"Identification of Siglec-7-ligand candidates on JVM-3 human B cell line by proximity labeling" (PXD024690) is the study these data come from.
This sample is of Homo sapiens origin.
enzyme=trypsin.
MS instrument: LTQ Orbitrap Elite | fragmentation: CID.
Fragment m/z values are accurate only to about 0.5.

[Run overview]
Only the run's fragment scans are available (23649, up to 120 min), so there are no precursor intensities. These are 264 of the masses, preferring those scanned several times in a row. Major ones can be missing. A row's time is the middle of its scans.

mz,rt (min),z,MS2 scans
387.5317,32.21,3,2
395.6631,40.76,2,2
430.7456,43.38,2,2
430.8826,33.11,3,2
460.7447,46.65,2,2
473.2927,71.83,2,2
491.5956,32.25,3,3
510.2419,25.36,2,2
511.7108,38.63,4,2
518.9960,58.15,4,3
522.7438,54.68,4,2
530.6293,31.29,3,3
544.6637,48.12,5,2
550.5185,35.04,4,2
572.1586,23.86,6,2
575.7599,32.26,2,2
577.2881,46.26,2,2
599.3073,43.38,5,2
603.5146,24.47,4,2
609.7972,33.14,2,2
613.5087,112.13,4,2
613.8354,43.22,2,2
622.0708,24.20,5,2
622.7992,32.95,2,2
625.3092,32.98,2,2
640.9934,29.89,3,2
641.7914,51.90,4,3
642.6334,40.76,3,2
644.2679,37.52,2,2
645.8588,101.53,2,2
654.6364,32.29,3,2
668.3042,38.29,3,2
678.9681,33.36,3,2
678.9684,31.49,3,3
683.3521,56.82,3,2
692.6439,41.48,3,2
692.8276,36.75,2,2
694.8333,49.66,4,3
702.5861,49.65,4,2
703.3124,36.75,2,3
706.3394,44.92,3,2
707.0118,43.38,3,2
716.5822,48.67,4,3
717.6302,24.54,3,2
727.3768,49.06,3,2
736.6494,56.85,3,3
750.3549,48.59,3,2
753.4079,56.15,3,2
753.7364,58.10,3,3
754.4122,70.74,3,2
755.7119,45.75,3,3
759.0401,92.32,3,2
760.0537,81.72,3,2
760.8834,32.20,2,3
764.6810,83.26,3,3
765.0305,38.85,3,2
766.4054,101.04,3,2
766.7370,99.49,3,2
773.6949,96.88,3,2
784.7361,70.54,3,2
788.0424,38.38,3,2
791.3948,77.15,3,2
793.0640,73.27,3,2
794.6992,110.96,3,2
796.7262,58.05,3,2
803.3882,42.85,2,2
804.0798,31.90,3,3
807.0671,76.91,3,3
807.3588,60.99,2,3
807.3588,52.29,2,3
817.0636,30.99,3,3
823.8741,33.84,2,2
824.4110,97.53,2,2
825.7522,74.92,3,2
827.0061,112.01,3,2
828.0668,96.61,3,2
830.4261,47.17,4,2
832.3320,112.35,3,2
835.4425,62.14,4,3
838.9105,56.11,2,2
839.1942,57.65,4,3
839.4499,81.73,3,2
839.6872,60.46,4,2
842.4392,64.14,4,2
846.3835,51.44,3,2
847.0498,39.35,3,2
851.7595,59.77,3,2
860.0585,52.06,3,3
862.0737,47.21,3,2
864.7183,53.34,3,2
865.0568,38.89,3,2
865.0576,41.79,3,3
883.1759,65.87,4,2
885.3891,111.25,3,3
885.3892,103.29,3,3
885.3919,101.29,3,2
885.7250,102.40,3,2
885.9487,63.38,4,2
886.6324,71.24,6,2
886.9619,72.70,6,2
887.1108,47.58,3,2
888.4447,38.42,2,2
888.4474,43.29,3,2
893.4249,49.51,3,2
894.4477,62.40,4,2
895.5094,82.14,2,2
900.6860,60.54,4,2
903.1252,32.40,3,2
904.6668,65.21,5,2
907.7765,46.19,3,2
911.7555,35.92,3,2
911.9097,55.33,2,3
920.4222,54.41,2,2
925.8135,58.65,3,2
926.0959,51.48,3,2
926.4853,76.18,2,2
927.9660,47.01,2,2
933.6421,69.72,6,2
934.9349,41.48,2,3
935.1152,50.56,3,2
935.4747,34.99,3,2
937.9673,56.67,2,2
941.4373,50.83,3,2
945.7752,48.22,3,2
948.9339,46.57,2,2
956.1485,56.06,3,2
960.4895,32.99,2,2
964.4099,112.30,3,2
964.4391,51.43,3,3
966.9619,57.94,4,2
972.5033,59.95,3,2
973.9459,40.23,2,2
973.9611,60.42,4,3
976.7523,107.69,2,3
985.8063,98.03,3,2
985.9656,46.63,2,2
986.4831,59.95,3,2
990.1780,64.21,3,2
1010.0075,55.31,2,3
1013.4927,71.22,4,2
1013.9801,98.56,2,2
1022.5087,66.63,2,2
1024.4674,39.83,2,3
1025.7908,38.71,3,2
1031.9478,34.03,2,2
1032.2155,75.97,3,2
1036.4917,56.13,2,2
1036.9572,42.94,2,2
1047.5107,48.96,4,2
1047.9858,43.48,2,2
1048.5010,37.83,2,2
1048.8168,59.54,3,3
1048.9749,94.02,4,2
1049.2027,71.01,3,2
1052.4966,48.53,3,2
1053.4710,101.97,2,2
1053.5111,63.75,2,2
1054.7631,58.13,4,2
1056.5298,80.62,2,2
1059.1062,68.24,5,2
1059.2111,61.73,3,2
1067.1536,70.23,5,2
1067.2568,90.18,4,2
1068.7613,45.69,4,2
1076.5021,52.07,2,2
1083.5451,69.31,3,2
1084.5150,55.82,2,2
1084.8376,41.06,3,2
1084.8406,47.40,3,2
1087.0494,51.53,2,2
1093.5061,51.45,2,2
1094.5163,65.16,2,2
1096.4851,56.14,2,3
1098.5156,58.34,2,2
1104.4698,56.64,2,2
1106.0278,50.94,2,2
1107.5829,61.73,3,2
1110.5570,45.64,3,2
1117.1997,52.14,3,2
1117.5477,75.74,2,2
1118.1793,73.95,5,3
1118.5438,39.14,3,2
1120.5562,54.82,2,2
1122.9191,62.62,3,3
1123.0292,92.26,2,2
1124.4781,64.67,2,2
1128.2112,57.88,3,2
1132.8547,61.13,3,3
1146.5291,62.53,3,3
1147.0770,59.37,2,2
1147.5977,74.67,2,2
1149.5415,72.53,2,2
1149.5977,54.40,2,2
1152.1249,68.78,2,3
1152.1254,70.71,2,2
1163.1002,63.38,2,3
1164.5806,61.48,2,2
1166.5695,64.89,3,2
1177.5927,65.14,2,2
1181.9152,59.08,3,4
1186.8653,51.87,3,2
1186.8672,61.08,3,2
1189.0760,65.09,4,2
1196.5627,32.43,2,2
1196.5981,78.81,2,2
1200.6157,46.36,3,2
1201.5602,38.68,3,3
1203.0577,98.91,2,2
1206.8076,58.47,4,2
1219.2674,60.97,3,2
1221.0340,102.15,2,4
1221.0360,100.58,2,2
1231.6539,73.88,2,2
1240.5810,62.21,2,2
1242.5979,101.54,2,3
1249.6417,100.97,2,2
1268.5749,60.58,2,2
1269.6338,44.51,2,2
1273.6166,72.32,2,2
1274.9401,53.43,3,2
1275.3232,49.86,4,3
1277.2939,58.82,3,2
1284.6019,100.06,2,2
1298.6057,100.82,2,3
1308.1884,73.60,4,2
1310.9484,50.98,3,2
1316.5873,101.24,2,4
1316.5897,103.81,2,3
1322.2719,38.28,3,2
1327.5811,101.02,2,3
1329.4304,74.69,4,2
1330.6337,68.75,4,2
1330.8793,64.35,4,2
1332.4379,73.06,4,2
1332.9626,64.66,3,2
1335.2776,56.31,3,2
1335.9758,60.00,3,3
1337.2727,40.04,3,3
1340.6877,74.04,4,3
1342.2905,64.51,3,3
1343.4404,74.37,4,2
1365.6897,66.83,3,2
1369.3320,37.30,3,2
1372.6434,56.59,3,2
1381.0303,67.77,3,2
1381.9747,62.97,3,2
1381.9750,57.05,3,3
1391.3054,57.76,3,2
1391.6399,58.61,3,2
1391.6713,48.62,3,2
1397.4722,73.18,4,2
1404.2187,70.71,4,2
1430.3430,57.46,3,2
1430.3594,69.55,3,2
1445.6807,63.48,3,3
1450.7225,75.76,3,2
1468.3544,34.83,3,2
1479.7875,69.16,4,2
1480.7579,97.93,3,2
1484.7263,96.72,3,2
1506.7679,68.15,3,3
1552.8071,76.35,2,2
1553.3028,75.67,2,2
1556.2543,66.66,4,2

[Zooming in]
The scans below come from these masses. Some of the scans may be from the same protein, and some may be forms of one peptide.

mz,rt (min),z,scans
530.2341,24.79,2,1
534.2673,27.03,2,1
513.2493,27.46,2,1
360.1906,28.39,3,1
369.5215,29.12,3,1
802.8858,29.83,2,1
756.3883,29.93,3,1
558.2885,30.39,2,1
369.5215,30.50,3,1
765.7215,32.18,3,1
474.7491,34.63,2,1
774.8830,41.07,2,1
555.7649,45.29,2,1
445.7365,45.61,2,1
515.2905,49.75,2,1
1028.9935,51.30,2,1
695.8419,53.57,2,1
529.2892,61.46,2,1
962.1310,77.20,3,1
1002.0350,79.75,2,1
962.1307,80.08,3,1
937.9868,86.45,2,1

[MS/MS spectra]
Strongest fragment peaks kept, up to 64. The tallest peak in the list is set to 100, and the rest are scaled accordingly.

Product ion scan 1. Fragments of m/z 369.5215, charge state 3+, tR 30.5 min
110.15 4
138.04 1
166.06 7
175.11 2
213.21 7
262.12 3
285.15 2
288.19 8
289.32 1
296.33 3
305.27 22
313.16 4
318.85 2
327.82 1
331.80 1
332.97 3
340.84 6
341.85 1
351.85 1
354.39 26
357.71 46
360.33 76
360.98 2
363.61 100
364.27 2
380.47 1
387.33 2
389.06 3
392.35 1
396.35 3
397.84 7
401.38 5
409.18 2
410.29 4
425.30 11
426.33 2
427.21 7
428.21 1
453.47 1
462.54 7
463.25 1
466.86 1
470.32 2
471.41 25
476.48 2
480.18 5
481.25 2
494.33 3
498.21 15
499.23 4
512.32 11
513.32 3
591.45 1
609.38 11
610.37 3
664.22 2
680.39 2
Identified fragments: 288.19 y2 +IR | 425.30 y3 +H | 213.21 y3^2 | 512.32 y4 +S | 609.38 y5 +P | 305.27 y5^2 | 340.84 y6^2 +A | 397.84 y7^2 +N | 471.41 y8^2 +F | 166.06 b1 +[Formyl]-H | 313.16 b2 +F | 427.21 b3 +N | 498.21 b4 +A | 494.33 y4-18 | 480.18 b4-18 | 363.61 precursor-18^3 | 110.15 imm(H) | 426.33 y3 iso1 | 428.21 b3 iso1 | 499.23 b4 iso1 | 513.32 y4 iso1 | 610.37 y5 iso1
Interpretation: [Formyl]-HFNAPSHIR - very likely
From: Large ribosomal subunit protein uL24 (RPL26, P61254)

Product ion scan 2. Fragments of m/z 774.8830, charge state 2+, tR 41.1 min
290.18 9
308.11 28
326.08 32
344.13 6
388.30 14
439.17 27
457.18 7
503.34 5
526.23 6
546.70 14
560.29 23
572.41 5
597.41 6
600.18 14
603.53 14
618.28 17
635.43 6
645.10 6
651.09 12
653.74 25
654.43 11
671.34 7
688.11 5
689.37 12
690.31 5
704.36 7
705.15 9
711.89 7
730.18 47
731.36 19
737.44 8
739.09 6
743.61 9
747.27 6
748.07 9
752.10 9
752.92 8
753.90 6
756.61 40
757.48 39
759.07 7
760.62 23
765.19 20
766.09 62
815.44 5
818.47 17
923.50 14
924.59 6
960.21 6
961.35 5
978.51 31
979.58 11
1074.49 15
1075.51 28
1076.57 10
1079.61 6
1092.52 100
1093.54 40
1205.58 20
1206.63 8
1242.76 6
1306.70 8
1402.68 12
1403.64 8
Identified fragments: 388.30 y3 +KLK | 503.34 y4 +D | 560.29 y5 +G | 689.37 y6 +E | 818.47 y7 +E | 978.51 y8 +C[Carbamidomethyl] | 1092.52 y9 +N | 546.70 y9^2 | 1205.58 y10 +I | 603.53 y10^2 | 1306.70 y11 +T | 653.74 y11^2 | 704.36 y12^2 +T | 344.13 b3 +[Formyl]-LTT | 457.18 b4 +I | 731.36 b6 +NC[Carbamidomethyl] | 1402.68 b12 | 671.34 y6-18 | 1074.49 y9-18 | 1075.51 y9-17 | 326.08 b3-18 | 439.17 b4-18 | 766.09 precursor-18^2 | 690.31 y6 iso1 | 979.58 y8 iso1 | 1076.57 y9-17 iso1 | 1093.54 y9 iso1 | 1206.63 y10 iso1 | 1403.64 b12 iso1
Interpretation: [Formyl]-LTTINC[Carbamidomethyl]EEGDKLK - very likely
From: Gamma-interferon-inducible protein 16 (IFI16, Q16666)

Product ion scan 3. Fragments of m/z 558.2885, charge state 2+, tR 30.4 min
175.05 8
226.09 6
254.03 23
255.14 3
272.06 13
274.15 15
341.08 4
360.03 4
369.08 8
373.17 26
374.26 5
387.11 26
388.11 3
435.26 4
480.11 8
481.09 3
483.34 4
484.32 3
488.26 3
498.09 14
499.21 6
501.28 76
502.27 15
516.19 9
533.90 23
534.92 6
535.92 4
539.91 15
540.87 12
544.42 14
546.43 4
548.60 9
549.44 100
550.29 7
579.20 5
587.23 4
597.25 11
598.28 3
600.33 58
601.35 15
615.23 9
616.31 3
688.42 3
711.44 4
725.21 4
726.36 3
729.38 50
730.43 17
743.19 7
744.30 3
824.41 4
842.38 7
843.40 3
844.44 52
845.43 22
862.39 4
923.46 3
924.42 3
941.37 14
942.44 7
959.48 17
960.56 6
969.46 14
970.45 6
Identified fragments: 175.05 y1 +R | 274.15 y2 +V | 373.17 y3 +V | 501.28 y4 +Q | 600.33 y5 +V | 729.38 y6 +E | 844.44 y7 +D | 959.48 y8 +D | 480.11 y8^2 | 272.06 b2 +[Formyl]-KD | 387.11 b3 +D | 516.19 b4 +E | 615.23 b5 +V | 743.19 b6 +Q | 842.38 b7 +V | 941.37 b8 +V | 711.44 y6-18 | 254.03 b2-18 | 369.08 b3-18 | 498.09 b4-18 | 597.25 b5-18 | 725.21 b6-18 | 824.41 b7-18 | 923.46 b8-18 | 924.42 b8-17 | 587.23 a5 | 549.44 precursor-18^2 | 374.26 y3 iso1 | 388.11 b3 iso1 | 502.27 y4 iso1 | 601.35 y5 iso1 | 616.31 b5 iso1 | 730.43 y6 iso1 | 744.30 b6 iso1 | 843.40 b7 iso1 | 845.43 y7 iso1 | 960.56 y8 iso1
Interpretation: [Formyl]-KDDEVQVVR - very likely
From: Large ribosomal subunit protein uL24 (RPL26, P61254) (or a close relative)

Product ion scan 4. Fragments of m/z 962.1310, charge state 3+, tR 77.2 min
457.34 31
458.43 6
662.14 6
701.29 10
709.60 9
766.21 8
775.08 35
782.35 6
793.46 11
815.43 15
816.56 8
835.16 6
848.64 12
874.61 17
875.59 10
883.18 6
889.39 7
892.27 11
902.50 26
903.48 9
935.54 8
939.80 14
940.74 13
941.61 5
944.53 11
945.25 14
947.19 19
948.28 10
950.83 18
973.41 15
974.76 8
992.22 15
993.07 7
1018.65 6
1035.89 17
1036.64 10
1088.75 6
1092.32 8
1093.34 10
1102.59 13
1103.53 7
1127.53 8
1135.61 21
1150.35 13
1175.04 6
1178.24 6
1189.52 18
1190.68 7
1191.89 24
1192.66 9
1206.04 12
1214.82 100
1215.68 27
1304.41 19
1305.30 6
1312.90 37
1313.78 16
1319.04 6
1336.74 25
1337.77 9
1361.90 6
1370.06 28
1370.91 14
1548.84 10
Identified fragments: 457.34 y4 | 701.29 y6 +S[Formyl]E | 815.43 y7 +N | 902.50 y8 +S | 973.41 y9 +A | 1102.59 y10 +E | 1189.52 y11 +S | 1336.74 y12 +F | 782.35 y14^2 +NI | 793.46 b7 | 1036.64 b9 +DQ | 1135.61 b10 +V | 1548.84 b13 +WNI | 775.08 b13^2 | 848.64 b14^2 +F | 892.27 b15^2 +S | 992.22 b17^2 +EA | 1035.89 b18^2 +S | 1150.35 b20^2 +NS[Formyl] | 1214.82 b21^2 +E | 1312.90 b23^2 +PV | 1370.06 b24^2 +N | 1018.65 b9-18 | 709.60 b12-18^2 | 883.18 b15-18^2 | 1206.04 b21-17^2 or b21-18^2 | 458.43 y4 iso1 | 816.56 y7 iso1 | 903.48 y8 iso1 | 1103.53 y10 iso1 | 1190.68 y11 iso1 | 1337.77 y12 iso1
Interpretation: VHNESILDQVWNIFSEASNS[Formyl]EPVNK - very likely
From: Cell growth-regulating nucleolar protein (LYAR, Q9NX58)

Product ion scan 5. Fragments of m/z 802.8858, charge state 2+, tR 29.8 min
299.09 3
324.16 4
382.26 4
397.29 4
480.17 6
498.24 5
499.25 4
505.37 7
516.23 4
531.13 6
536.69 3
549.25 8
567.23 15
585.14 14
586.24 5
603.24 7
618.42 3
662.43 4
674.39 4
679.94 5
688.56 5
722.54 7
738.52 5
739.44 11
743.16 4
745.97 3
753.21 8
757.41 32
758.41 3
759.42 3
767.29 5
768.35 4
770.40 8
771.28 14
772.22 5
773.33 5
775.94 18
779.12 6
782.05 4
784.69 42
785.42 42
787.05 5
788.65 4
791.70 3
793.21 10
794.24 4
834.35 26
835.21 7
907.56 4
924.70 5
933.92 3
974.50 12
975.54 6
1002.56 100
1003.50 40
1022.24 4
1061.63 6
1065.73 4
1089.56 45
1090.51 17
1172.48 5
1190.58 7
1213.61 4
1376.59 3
Identified fragments: 549.25 y5 | 834.35 y8 +PST | 1002.56 y10 +PA | 1089.56 y11 +S | 1190.58 y12 +T | 1376.59 y14 +DA | 738.52 y15^2 +V | 516.23 b5 | 603.24 b6 +S | 771.28 b8 +PA | 1172.48 y12-18 | 397.29 b4-18 | 498.24 b5-18 | 585.14 b6-18 | 772.22 b8 iso1 | 835.21 y8 iso1 | 1003.50 y10 iso1 | 1090.51 y11 iso1
Interpretation: EVDATSPAPSTSS[Formyl]TVK - long shot / EVDATSPAPSTSST[Formyl]VK - long shot / EVDATSPAPSTS[Formyl]STVK - long shot
From: Gamma-interferon-inducible protein 16 (IFI16, Q16666), if the peptide is right

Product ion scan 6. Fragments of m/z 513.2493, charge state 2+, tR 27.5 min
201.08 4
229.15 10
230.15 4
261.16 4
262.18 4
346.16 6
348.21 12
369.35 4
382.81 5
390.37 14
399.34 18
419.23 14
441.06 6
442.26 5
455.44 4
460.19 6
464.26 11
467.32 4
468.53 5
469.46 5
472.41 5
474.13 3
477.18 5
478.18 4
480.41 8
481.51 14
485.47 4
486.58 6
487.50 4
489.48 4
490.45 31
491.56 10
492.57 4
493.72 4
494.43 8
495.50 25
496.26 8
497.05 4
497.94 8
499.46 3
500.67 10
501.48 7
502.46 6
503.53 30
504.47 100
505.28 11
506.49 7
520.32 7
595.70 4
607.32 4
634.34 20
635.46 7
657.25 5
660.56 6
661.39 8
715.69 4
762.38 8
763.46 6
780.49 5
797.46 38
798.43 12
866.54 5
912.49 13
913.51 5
Identified fragments: 261.16 y2 +NK | 348.21 y3 +S | 419.23 y4 +A | 520.32 y5 +T | 634.34 y6 +N | 797.46 y7 +Y | 399.34 y7^2 | 912.49 y8 +S[Formyl] | 229.15 b2 +LS[Formyl] | 607.32 b5 +YNT | 390.37 y7-18^2 | 661.39 b6-17 | 504.47 precursor-18^2 | 635.46 y6 iso1 | 798.43 y7 iso1 | 913.51 y8 iso1
Interpretation: LS[Formyl]YNTASNK - likely / [Formyl]-LSYNTASNK - long shot
From: Large ribosomal subunit protein eL34 (RPL34, P49207)

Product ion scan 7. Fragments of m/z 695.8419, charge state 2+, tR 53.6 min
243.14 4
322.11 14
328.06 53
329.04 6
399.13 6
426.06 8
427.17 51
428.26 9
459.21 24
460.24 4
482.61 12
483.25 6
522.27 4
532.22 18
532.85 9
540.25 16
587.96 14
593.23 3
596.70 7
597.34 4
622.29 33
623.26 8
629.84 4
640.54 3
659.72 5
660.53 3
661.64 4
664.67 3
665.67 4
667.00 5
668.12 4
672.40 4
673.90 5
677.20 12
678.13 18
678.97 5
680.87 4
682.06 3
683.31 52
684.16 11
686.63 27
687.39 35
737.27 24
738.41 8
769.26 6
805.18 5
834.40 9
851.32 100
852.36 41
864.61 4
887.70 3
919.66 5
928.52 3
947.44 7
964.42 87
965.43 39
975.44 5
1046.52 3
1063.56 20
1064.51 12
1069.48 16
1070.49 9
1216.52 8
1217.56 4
Identified fragments: 322.11 y2 +FR | 459.21 y3 +H | 622.29 y4 +Y | 737.27 y5 +D | 851.32 y6 +N | 964.42 y7 +I | 482.61 y7^2 | 1063.56 y8 +V | 532.22 y8^2 | 596.70 y9^2 +E | 328.06 b3 +[Formyl]-GLE | 427.17 b4 +V | 540.25 b5 +I | 769.26 b7 +ND | 1069.48 b9 +YH | 1216.52 b10 +F | 834.40 y6-17 | 947.44 y7-17 | 1046.52 y8-17 | 587.96 y9-18^2 | 522.27 b5-18 | 399.13 a4 | 686.63 precursor-18^2 | 428.26 b4 iso1 | 460.24 y3 iso1 | 623.26 y4 iso1 | 738.41 y5 iso1 | 852.36 y6 iso1 | 965.43 y7 iso1 | 1064.51 y8 iso1 | 1070.49 b9 iso1 | 1217.56 b10 iso1
Interpretation: [Formyl]-GLEVINDYHFR - very likely
From: Gamma-interferon-inducible protein 16 (IFI16, Q16666) (or a close relative)

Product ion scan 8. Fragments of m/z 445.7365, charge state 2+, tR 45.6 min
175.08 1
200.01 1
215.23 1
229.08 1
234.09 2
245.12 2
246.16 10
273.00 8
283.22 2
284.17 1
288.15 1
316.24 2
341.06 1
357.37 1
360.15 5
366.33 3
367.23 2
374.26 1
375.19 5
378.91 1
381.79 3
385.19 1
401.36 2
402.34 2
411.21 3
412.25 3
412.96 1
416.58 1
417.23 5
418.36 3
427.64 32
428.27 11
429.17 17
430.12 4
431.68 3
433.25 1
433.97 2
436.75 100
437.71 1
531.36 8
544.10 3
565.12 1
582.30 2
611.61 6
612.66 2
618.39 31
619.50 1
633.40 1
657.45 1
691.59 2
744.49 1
Identified fragments: 531.36 y5 | 618.39 y6 +S | 375.19 y7^2 +M | 273.00 b2 +[Formyl]-IM | 360.15 b3 +S | 544.10 b5 +SP | 429.17 b4-18 | 245.12 a2 | 436.75 precursor-18^2 | 430.12 b4-18 iso1 | 619.50 y6 iso1
Interpretation: [Formyl]-IMSSPLSK - very likely
From: Large ribosomal subunit protein uL24 (RPL26, P61254) (or a close relative)

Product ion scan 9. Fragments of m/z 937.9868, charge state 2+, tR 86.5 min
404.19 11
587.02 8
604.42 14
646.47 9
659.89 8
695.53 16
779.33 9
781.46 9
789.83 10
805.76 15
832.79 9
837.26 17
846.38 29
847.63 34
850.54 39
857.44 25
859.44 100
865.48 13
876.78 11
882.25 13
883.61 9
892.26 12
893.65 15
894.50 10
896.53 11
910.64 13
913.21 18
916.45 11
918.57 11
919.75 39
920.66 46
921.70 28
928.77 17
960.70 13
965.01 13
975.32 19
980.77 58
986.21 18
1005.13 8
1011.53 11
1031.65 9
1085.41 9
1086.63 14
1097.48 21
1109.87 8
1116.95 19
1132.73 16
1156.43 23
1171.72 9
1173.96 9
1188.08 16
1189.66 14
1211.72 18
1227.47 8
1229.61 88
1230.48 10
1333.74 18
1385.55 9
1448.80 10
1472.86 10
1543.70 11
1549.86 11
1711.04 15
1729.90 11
Identified fragments: 918.57 y8 | 1031.65 y9 +L | 1132.73 y10 +T | 1229.61 y11 +P | 646.47 b5 | 1086.63 b9 | 1385.55 b12 +DLA | 1211.72 y11-18 | 1230.48 y11 iso1
Interpretation: [Formyl]-IFEDIPTLEDLAETLK - long shot
From: Gamma-interferon-inducible protein 16 (IFI16, Q16666), if the peptide is right

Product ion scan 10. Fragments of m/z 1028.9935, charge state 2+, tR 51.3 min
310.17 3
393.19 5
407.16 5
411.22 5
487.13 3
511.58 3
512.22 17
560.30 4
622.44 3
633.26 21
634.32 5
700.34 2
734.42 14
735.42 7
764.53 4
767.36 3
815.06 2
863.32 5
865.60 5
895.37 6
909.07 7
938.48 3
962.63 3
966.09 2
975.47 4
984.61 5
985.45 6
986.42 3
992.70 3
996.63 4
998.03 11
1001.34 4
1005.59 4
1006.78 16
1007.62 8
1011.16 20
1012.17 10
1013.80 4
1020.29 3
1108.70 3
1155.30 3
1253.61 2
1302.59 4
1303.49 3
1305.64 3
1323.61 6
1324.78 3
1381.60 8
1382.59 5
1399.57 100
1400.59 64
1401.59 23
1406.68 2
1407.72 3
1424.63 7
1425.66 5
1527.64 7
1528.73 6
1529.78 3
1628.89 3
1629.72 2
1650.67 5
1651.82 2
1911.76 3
Identified fragments: 407.16 y3 +MEK | 633.26 y5 +PE | 734.42 y6 +T | 863.32 y7 +E | 1155.30 y9 +EY | 1302.59 y10 +F | 1399.57 y11 +P | 700.34 y11^2 | 1527.64 y12 +K | 764.53 y12^2 | 815.06 y13^2 +T | 865.60 y14^2 +T | 909.07 y15^2 +S | 1323.61 b11 | 1424.63 b12 +T | 1650.67 b14 +PE | 1381.60 y11-18 | 310.17 b3-18 | 411.22 b4-18 | 512.22 b5-18 | 1305.64 b11-18 | 1406.68 b12-18 | 1407.72 b12-17 | 634.32 y5 iso1 | 735.42 y6 iso1 | 1303.49 y10 iso1 | 1324.78 b11 iso1 | 1400.59 y11 iso1 | 1425.66 b12 iso1 | 1528.73 y12 iso1 | 1651.82 b14 iso1
Interpretation: [Formyl]-VLSTTKPFEYETPEMEK - very likely
From: Gamma-interferon-inducible protein 16 (IFI16, Q16666)

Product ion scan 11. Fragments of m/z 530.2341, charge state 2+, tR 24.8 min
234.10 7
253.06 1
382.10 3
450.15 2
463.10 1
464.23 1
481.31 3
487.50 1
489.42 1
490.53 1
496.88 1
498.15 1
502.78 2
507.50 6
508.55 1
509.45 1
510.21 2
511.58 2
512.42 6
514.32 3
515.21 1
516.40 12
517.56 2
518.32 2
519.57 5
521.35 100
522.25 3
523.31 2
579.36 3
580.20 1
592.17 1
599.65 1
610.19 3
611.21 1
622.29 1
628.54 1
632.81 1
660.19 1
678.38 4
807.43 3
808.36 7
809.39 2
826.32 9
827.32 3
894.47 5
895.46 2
Identified fragments: 234.10 y2 +SK | 450.15 y4 +TD | 579.36 y5 +E | 678.38 y6 +V | 807.43 y7 +E | 894.47 y8 +S | 382.10 b3 +[Formyl]-HSE | 481.31 b4 +V | 610.19 b5 +E | 826.32 b7 +TD | 808.36 b7-18 | 521.35 precursor-18^2 | 580.20 y5 iso1 | 611.21 b5 iso1 | 809.39 b7-18 iso1 | 827.32 b7 iso1
Interpretation: [Formyl]-HSEVETDSK - very likely
From: Cell growth-regulating nucleolar protein (LYAR, Q9NX58)

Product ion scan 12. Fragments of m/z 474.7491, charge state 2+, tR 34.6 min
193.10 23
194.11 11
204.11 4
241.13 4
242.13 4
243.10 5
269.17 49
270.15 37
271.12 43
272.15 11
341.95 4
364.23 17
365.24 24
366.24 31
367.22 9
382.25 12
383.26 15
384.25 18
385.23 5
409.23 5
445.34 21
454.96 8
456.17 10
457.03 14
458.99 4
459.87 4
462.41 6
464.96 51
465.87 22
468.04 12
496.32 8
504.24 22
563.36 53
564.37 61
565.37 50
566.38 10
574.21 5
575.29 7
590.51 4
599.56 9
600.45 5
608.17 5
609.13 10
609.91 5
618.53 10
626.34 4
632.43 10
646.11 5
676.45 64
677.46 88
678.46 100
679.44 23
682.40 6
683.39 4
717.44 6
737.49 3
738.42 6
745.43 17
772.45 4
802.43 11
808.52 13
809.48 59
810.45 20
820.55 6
Identified fragments: no ion series assigned
Interpretation: no reliable match

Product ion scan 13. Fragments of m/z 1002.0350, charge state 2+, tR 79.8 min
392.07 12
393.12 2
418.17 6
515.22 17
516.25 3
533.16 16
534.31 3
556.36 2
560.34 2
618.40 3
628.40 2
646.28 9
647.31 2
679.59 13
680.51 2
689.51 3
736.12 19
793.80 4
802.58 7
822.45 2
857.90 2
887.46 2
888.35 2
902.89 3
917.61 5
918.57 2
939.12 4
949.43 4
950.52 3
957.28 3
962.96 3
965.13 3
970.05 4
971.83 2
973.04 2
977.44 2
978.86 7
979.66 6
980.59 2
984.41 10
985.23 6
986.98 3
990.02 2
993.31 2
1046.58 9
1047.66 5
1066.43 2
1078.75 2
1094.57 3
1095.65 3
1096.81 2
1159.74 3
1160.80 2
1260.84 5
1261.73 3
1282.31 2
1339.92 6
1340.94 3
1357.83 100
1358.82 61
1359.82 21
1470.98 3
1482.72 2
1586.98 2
Identified fragments: 689.51 y6 | 802.58 y7 +L | 917.61 y8 +D | 1046.58 y9 +E | 1159.74 y10 +L | 1260.84 y11 +T | 1357.83 y12 +P | 679.59 y12^2 | 1470.98 y13 +I | 736.12 y13^2 | 418.17 b3 +[Formyl]-IFE | 533.16 b4 +D | 646.28 b5 +I | 1339.92 y12-18 | 515.22 b4-18 | 628.40 b5-18 | 516.25 b4-18 iso1 | 534.31 b4 iso1 | 647.31 b5 iso1 | 918.57 y8 iso1 | 1047.66 y9 iso1 | 1160.80 y10 iso1 | 1261.73 y11 iso1 | 1358.82 y12 iso1
Interpretation: [Formyl]-IFEDIPTLEDLAETLKK - very likely
From: Gamma-interferon-inducible protein 16 (IFI16, Q16666)

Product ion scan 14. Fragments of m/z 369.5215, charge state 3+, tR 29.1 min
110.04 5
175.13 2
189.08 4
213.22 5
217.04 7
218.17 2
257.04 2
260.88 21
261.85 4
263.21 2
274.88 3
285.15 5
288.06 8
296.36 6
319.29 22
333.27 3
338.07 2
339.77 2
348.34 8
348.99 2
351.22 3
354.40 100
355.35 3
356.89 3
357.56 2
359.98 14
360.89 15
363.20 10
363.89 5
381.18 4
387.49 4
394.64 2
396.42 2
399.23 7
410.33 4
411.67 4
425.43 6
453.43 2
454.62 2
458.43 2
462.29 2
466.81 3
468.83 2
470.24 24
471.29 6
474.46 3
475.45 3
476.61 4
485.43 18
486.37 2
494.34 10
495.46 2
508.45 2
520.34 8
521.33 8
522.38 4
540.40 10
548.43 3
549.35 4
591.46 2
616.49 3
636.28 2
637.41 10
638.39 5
Identified fragments: 175.13 y1 +R | 540.40 y4 +S[Formyl]HI | 637.41 y5 +P | 319.29 y5^2 | 354.40 y6^2 +A | 485.43 y8^2 +FN | 285.15 b2 +HF | 399.23 b3 +N | 470.24 b4 +A | 466.81 b8^2 | 381.18 b3-18 | 549.35 b5-18 | 471.29 b4 iso1 | 638.39 y5 iso1
Interpretation: HFNAPS[Formyl]HIR - very likely
From: Large ribosomal subunit protein uL24 (RPL26, P61254)

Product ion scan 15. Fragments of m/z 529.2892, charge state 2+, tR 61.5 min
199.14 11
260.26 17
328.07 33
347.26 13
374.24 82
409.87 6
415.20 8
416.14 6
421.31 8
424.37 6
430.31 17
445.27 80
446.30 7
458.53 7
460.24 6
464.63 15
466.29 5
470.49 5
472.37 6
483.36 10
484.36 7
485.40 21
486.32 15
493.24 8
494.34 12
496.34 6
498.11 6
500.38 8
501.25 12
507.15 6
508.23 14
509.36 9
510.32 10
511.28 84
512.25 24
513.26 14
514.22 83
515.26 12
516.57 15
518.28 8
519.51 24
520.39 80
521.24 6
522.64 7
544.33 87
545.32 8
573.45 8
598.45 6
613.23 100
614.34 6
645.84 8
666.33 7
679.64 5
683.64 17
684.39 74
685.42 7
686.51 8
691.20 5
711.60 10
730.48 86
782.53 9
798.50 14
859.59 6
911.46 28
Identified fragments: 260.26 y2 +IK | 374.24 y3 +N | 445.27 y4 +A | 544.33 y5 +V | 730.48 y6 +W | 859.59 y7 +E | 430.31 y7^2 | 199.14 b2 +[Formyl]-GL | 328.07 b3 +E | 514.22 b4 +W | 613.23 b5 +V | 684.39 b6 +A | 798.50 b7 +N | 911.46 b8 +I | 496.34 b4-18 | 666.33 b6-18 | 520.39 precursor-18^2 | 446.30 y4 iso1 | 515.26 b4 iso1 | 545.32 y5 iso1 | 614.34 b5 iso1 | 685.42 b6 iso1
Interpretation: [Formyl]-GLEWVANIK - very likely
From: Immunoglobulin heavy variable 3-7 (IGHV3-7, P01780)

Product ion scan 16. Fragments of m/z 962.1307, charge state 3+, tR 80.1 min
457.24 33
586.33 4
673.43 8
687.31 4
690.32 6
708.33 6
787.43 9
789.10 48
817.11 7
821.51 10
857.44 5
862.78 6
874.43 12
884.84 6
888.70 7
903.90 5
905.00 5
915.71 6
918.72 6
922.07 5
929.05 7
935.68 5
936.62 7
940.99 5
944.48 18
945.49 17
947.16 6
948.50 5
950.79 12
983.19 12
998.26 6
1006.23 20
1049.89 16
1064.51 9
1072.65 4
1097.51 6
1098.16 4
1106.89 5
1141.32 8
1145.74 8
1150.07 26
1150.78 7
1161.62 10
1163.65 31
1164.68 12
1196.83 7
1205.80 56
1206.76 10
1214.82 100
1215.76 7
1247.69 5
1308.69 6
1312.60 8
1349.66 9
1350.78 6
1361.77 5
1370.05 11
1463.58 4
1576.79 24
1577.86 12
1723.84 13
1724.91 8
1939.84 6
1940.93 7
Same precursor as scan 4, but 3 min later. A modification may sit on another residue here, which would move the fragments between the two sites. The peaks in common include that scan's b20^2, b21^2, b23^2 and y4.
Identified fragments: 457.24 y4 | 586.33 y5 +E | 673.43 y6 +S | 787.43 y7 +N | 874.43 y8 +S | 945.49 y9 +A | 1161.62 y11 +SE | 1308.69 y12 +F | 1145.74 y20^2 | 708.33 b6 | 821.51 b7 +L | 1064.51 b9 +DQ | 1163.65 b10 +V | 1349.66 b11 +W | 1463.58 b12 +N | 1576.79 b13 +I | 789.10 b13^2 | 1723.84 b14 +F | 1939.84 b16 +SE | 1006.23 b17^2 +A | 1049.89 b18^2 +S | 1150.07 b20^2 +NS | 1214.82 b21^2 +E | 1312.60 b23^2 +PV | 857.44 y8-17 | 690.32 b6-18 | 1097.51 b19-18^2 | 1141.32 b20-18^2 | 1205.80 b21-18^2 | 1370.05 b24^2 or y24-18^2 | 1164.68 b10 iso1 | 1350.78 b11 iso1 | 1577.86 b13 iso1 | 1724.91 b14 iso1 | 1940.93 b16 iso1
Interpretation: [Formyl]-VHNESILDQVWNIFSEASNSEPVNK - likely / VHNES[Formyl]ILDQVWNIFSEASNSEPVNK - long shot
From: Cell growth-regulating nucleolar protein (LYAR, Q9NX58), if the peptide is right

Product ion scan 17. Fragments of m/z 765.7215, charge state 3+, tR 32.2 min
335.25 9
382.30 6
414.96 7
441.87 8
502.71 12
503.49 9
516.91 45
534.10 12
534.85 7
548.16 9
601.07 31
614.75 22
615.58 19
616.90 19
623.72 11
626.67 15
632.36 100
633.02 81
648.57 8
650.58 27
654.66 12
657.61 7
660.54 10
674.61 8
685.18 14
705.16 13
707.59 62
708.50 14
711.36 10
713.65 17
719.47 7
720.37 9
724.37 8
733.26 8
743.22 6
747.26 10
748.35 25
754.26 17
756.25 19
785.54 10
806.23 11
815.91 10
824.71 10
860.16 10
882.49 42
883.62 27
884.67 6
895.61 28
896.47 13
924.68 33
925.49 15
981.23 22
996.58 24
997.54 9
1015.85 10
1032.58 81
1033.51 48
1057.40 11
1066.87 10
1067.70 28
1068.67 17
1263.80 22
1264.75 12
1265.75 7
Identified fragments: 335.25 y3 +STK | 648.57 y6 +AEI | 785.54 y7 +H | 882.49 y8 +P | 441.87 y8^2 | 996.58 y9 +N | 1067.70 y10 +A | 1263.80 y12 +PV | 632.36 y12^2 | 806.23 y15^2 +PLH | 713.65 y19^3 | 895.61 b7 | 1032.58 b8 +H | 516.91 b8^2 | 650.58 b11^2 +PVA | 707.59 b12^2 +N | 756.25 b13^2 +P | 824.71 b14^2 +H | 860.16 b15^2 +A | 924.68 b16^2 +E | 981.23 b17^2 +I | 883.62 y8 iso1 | 896.47 b7 iso1 | 997.54 y9 iso1 | 1033.51 b8 iso1 | 1068.67 y10 iso1 | 1264.75 y12 iso1
Interpretation: [Formyl]-EQDQRPLHPVANPHAEISTK - very likely
From: Cell growth-regulating nucleolar protein (LYAR, Q9NX58)

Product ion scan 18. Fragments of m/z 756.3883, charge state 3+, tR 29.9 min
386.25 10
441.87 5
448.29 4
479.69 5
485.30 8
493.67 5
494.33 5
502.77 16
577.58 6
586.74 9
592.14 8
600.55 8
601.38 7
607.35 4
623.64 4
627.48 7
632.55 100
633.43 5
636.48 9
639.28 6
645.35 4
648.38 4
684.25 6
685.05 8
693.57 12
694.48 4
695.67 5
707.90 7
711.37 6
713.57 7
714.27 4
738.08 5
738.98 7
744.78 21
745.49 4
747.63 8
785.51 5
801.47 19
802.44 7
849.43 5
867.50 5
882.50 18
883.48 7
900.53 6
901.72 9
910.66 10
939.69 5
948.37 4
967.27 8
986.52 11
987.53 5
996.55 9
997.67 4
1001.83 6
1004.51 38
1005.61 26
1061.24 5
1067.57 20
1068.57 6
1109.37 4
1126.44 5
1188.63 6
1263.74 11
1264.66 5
Relative to scan 17, this peptide measures about 28.00 Da lighter. The peaks in common include scan 17's y6, y7, y8, y9, y10, y12 and y12^2. Moved by the same mass, divided by the ion's charge: scan 17's b7 to 867.50, b8 to 1004.51, b8^2 to 502.77, b11^2 to 636.48, b12^2 to 693.57.
Identified fragments: 448.29 y4 | 648.38 y6 +AE | 785.51 y7 +H | 882.50 y8 +P | 996.55 y9 +N | 1067.57 y10 +A | 1263.74 y12 +PV | 632.55 y12^2 | 867.50 b7 | 1004.51 b8 +H | 502.77 b8^2 | 636.48 b11^2 +PVA | 693.57 b12^2 +N | 910.66 b16^2 | 639.28 b5-18 | 849.43 b7-18 | 986.52 b8-18 | 801.47 b14-18^2 | 901.72 b16-18^2 | 883.48 y8 iso1 | 997.67 y9 iso1 | 1068.57 y10 iso1 | 1264.66 y12 iso1
Interpretation: EQDQRPLHPVANPHAEISTK - near certain
From: Cell growth-regulating nucleolar protein (LYAR, Q9NX58)

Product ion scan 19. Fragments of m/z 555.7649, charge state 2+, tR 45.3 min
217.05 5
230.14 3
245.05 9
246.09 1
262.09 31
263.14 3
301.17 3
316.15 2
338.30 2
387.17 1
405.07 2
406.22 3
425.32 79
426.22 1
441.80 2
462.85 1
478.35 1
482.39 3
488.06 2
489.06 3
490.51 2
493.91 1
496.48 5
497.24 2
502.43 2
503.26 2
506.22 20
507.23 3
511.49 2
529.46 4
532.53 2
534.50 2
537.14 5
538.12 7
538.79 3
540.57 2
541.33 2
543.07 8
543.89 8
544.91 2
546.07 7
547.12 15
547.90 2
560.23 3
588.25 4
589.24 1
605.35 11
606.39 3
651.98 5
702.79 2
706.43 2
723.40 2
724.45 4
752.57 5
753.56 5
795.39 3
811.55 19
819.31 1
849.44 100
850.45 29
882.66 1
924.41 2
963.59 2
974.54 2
Identified fragments: 849.44 y7 | 425.32 y7^2 | 482.39 y8^2 +N | 262.09 b2 +FN | 245.05 b2-17 | 506.22 y4 or b4 | 605.35 y5 or b5 | 547.12 precursor-18^2 | 850.45 y7 iso1
Interpretation: FNPFVTS[Formyl]DR - likely
From: Large ribosomal subunit protein uL24 (RPL26, P61254) (or a close relative), if the peptide is right

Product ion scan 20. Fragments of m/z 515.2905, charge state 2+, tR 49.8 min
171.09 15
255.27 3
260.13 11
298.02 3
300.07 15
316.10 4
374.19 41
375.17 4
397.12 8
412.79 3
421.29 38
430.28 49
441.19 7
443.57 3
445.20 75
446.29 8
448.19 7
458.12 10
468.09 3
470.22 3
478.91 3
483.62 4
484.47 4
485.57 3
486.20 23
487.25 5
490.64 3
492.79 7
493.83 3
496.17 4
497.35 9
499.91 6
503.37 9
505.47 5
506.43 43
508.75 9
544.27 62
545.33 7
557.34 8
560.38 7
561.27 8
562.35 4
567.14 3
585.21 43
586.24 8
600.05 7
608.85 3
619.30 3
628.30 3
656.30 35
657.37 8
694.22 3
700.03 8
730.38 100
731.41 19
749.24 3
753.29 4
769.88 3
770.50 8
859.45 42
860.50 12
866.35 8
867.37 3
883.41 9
Against scan 15, the neutral mass is about 28.00 Da lighter. Recurring here: scan 15's y2, y3, y4, y5, y6, y7 and y7^2. Shifted by that mass: that scan's b2 to 171.09, b3 to 300.07, b4 to 486.20, b5 to 585.21, b6 to 656.30.
Identified fragments: 260.13 y2 +IK | 374.19 y3 +N | 445.20 y4 +A | 544.27 y5 +V | 730.38 y6 +W | 859.45 y7 +E | 430.28 y7^2 | 171.09 b2 +GL | 300.07 b3 +E | 486.20 b4 +W | 585.21 b5 +V | 656.30 b6 +A | 883.41 b8 +NI | 468.09 b4-18 | 753.29 b7-17 | 866.35 b8-17 | 628.30 a6 | 506.43 precursor-18^2 | 375.17 y3 iso1 | 446.29 y4 iso1 | 487.25 b4 iso1 | 545.33 y5 iso1 | 586.24 b5 iso1 | 657.37 b6 iso1 | 731.41 y6 iso1 | 860.50 y7 iso1 | 867.37 b8-17 iso1
Interpretation: GLEWVANIK - near certain
From: Immunoglobulin heavy variable 3-7 (IGHV3-7, P01780)

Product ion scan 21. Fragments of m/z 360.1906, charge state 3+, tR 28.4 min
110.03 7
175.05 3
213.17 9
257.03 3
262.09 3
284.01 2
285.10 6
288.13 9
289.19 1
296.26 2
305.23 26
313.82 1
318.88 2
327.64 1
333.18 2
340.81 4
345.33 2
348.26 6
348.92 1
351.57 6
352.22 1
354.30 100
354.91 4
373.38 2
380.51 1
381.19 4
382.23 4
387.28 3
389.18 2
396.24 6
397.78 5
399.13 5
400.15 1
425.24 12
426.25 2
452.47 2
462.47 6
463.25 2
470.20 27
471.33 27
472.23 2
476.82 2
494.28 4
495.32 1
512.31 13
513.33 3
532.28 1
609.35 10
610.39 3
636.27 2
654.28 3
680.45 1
Relative to scan 1, this peptide measures about 27.99 Da lighter. Shared peaks include scan 1's y3, y3^2, y4, y5, y5^2, y6^2, y7^2 and y8^2. Moved by the same mass: that scan's b2 to 285.10, b3 to 399.13, b4 to 470.20.
Identified fragments: 175.05 y1 +R | 288.13 y2 +I | 425.24 y3 +H | 213.17 y3^2 | 512.31 y4 +S | 609.35 y5 +P | 305.23 y5^2 | 340.81 y6^2 +A | 397.78 y7^2 +N | 471.33 y8^2 +F | 285.10 b2 +HF | 399.13 b3 +N | 470.20 b4 +A | 654.28 b6 +PS | 396.24 b7^2 +H | 494.28 y4-18 | 381.19 b3-18 | 382.23 b3-17 | 354.30 precursor-18^3 | 400.15 b3 iso1 | 426.25 y3 iso1 | 495.32 y4-18 iso1 | 513.33 y4 iso1 | 610.39 y5 iso1
Interpretation: HFNAPSHIR - near certain
From: Large ribosomal subunit protein uL24 (RPL26, P61254)

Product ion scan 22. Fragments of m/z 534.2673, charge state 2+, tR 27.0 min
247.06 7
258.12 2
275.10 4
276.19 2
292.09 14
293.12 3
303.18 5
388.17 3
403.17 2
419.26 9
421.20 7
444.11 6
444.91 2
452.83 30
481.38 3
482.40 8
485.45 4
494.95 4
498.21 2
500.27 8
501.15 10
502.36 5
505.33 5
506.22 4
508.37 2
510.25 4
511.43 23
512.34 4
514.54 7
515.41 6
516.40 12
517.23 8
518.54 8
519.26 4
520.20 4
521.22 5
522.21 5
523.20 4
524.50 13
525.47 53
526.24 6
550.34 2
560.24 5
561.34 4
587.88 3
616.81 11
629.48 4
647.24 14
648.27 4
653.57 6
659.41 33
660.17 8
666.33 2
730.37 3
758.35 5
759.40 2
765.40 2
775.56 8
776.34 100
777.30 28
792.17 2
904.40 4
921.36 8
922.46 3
Identified fragments: 647.24 y5 | 776.34 y6 +E | 452.83 y7^2 +K | 292.09 b2 +YK | 421.20 b3 +E | 550.34 b4 +E | 921.36 b7 +T[Formyl]IE | 258.12 y2-18 | 500.27 y4-18 | 501.15 y4-17 | 758.35 y6-18 | 275.10 b2-17 | 403.17 b3-18 | 522.21 a4 | 525.47 precursor-18^2 | 648.27 y5 iso1 | 777.30 y6 iso1 | 922.46 b7 iso1
Interpretation: YKEET[Formyl]IEK - very likely
From: Large ribosomal subunit protein uL24 (RPL26, P61254)

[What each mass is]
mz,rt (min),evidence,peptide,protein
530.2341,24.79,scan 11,[Formyl]-HSEVETDSK,LYAR
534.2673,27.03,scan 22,YKEET[Formyl]IEK,RPL26
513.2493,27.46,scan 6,LS[Formyl]YNTASNK (site uncertain),RPL34
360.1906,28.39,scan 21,HFNAPSHIR,RPL26
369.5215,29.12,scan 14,HFNAPS[Formyl]HIR,RPL26
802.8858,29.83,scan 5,EVDATSPAPSTSS[Formyl]TVK (only a guess),"IFI16, if the peptide is right"
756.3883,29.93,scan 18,EQDQRPLHPVANPHAEISTK,LYAR
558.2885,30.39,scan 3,[Formyl]-KDDEVQVVR,RPL26 (or a close relative)
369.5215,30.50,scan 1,[Formyl]-HFNAPSHIR,RPL26
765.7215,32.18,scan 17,[Formyl]-EQDQRPLHPVANPHAEISTK,LYAR
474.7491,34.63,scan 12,no label,-
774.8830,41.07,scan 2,[Formyl]-LTTINC[Carbamidomethyl]EEGDKLK,IFI16
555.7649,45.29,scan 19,FNPFVTS[Formyl]DR (uncertain),"RPL26 (or a close relative), if the peptide is right"
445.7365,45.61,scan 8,[Formyl]-IMSSPLSK,RPL26 (or a close relative)
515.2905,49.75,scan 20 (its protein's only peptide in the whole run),GLEWVANIK,IGHV3-7 (rests on one peptide)
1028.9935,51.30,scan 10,[Formyl]-VLSTTKPFEYETPEMEK,IFI16
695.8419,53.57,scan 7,[Formyl]-GLEVINDYHFR,IFI16 (or a close relative)
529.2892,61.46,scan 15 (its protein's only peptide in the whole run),[Formyl]-GLEWVANIK,IGHV3-7 (rests on one peptide)
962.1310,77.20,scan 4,VHNESILDQVWNIFSEASNS[Formyl]EPVNK,LYAR
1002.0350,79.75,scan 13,[Formyl]-IFEDIPTLEDLAETLKK,IFI16
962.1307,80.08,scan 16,[Formyl]-VHNESILDQVWNIFSEASNSEPVNK (uncertain),"LYAR, if the peptide is right"
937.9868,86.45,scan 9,[Formyl]-IFEDIPTLEDLAETLK (only a guess),"IFI16, if the peptide is right"

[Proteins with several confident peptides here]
- Scans 1, 3, 8, 14, 21 and 22: 4 peptides of Large ribosomal subunit protein uL24 (RPL26, P61254). These scans cover residues 18-26, 29-36, 51-59 and 135-142 of its 145 residues. 2 of the peptides could also come from a close relative. Scan 19 may belong here too.
- Scans 2, 7, 10 and 13: 4 peptides of Gamma-interferon-inducible protein 16 (IFI16, Q16666). These scans cover residues 13-23, 68-84, 209-225 and 722-734 of its 785 residues. 1 of the peptides could also come from a close relative. Scans 5 and 9 may belong here too.
- Scans 4, 11, 17 and 18: 3 peptides of Cell growth-regulating nucleolar protein (LYAR, Q9NX58). These scans cover residues 124-168 and 275-283 of its 379 residues. Scan 16 may belong here too.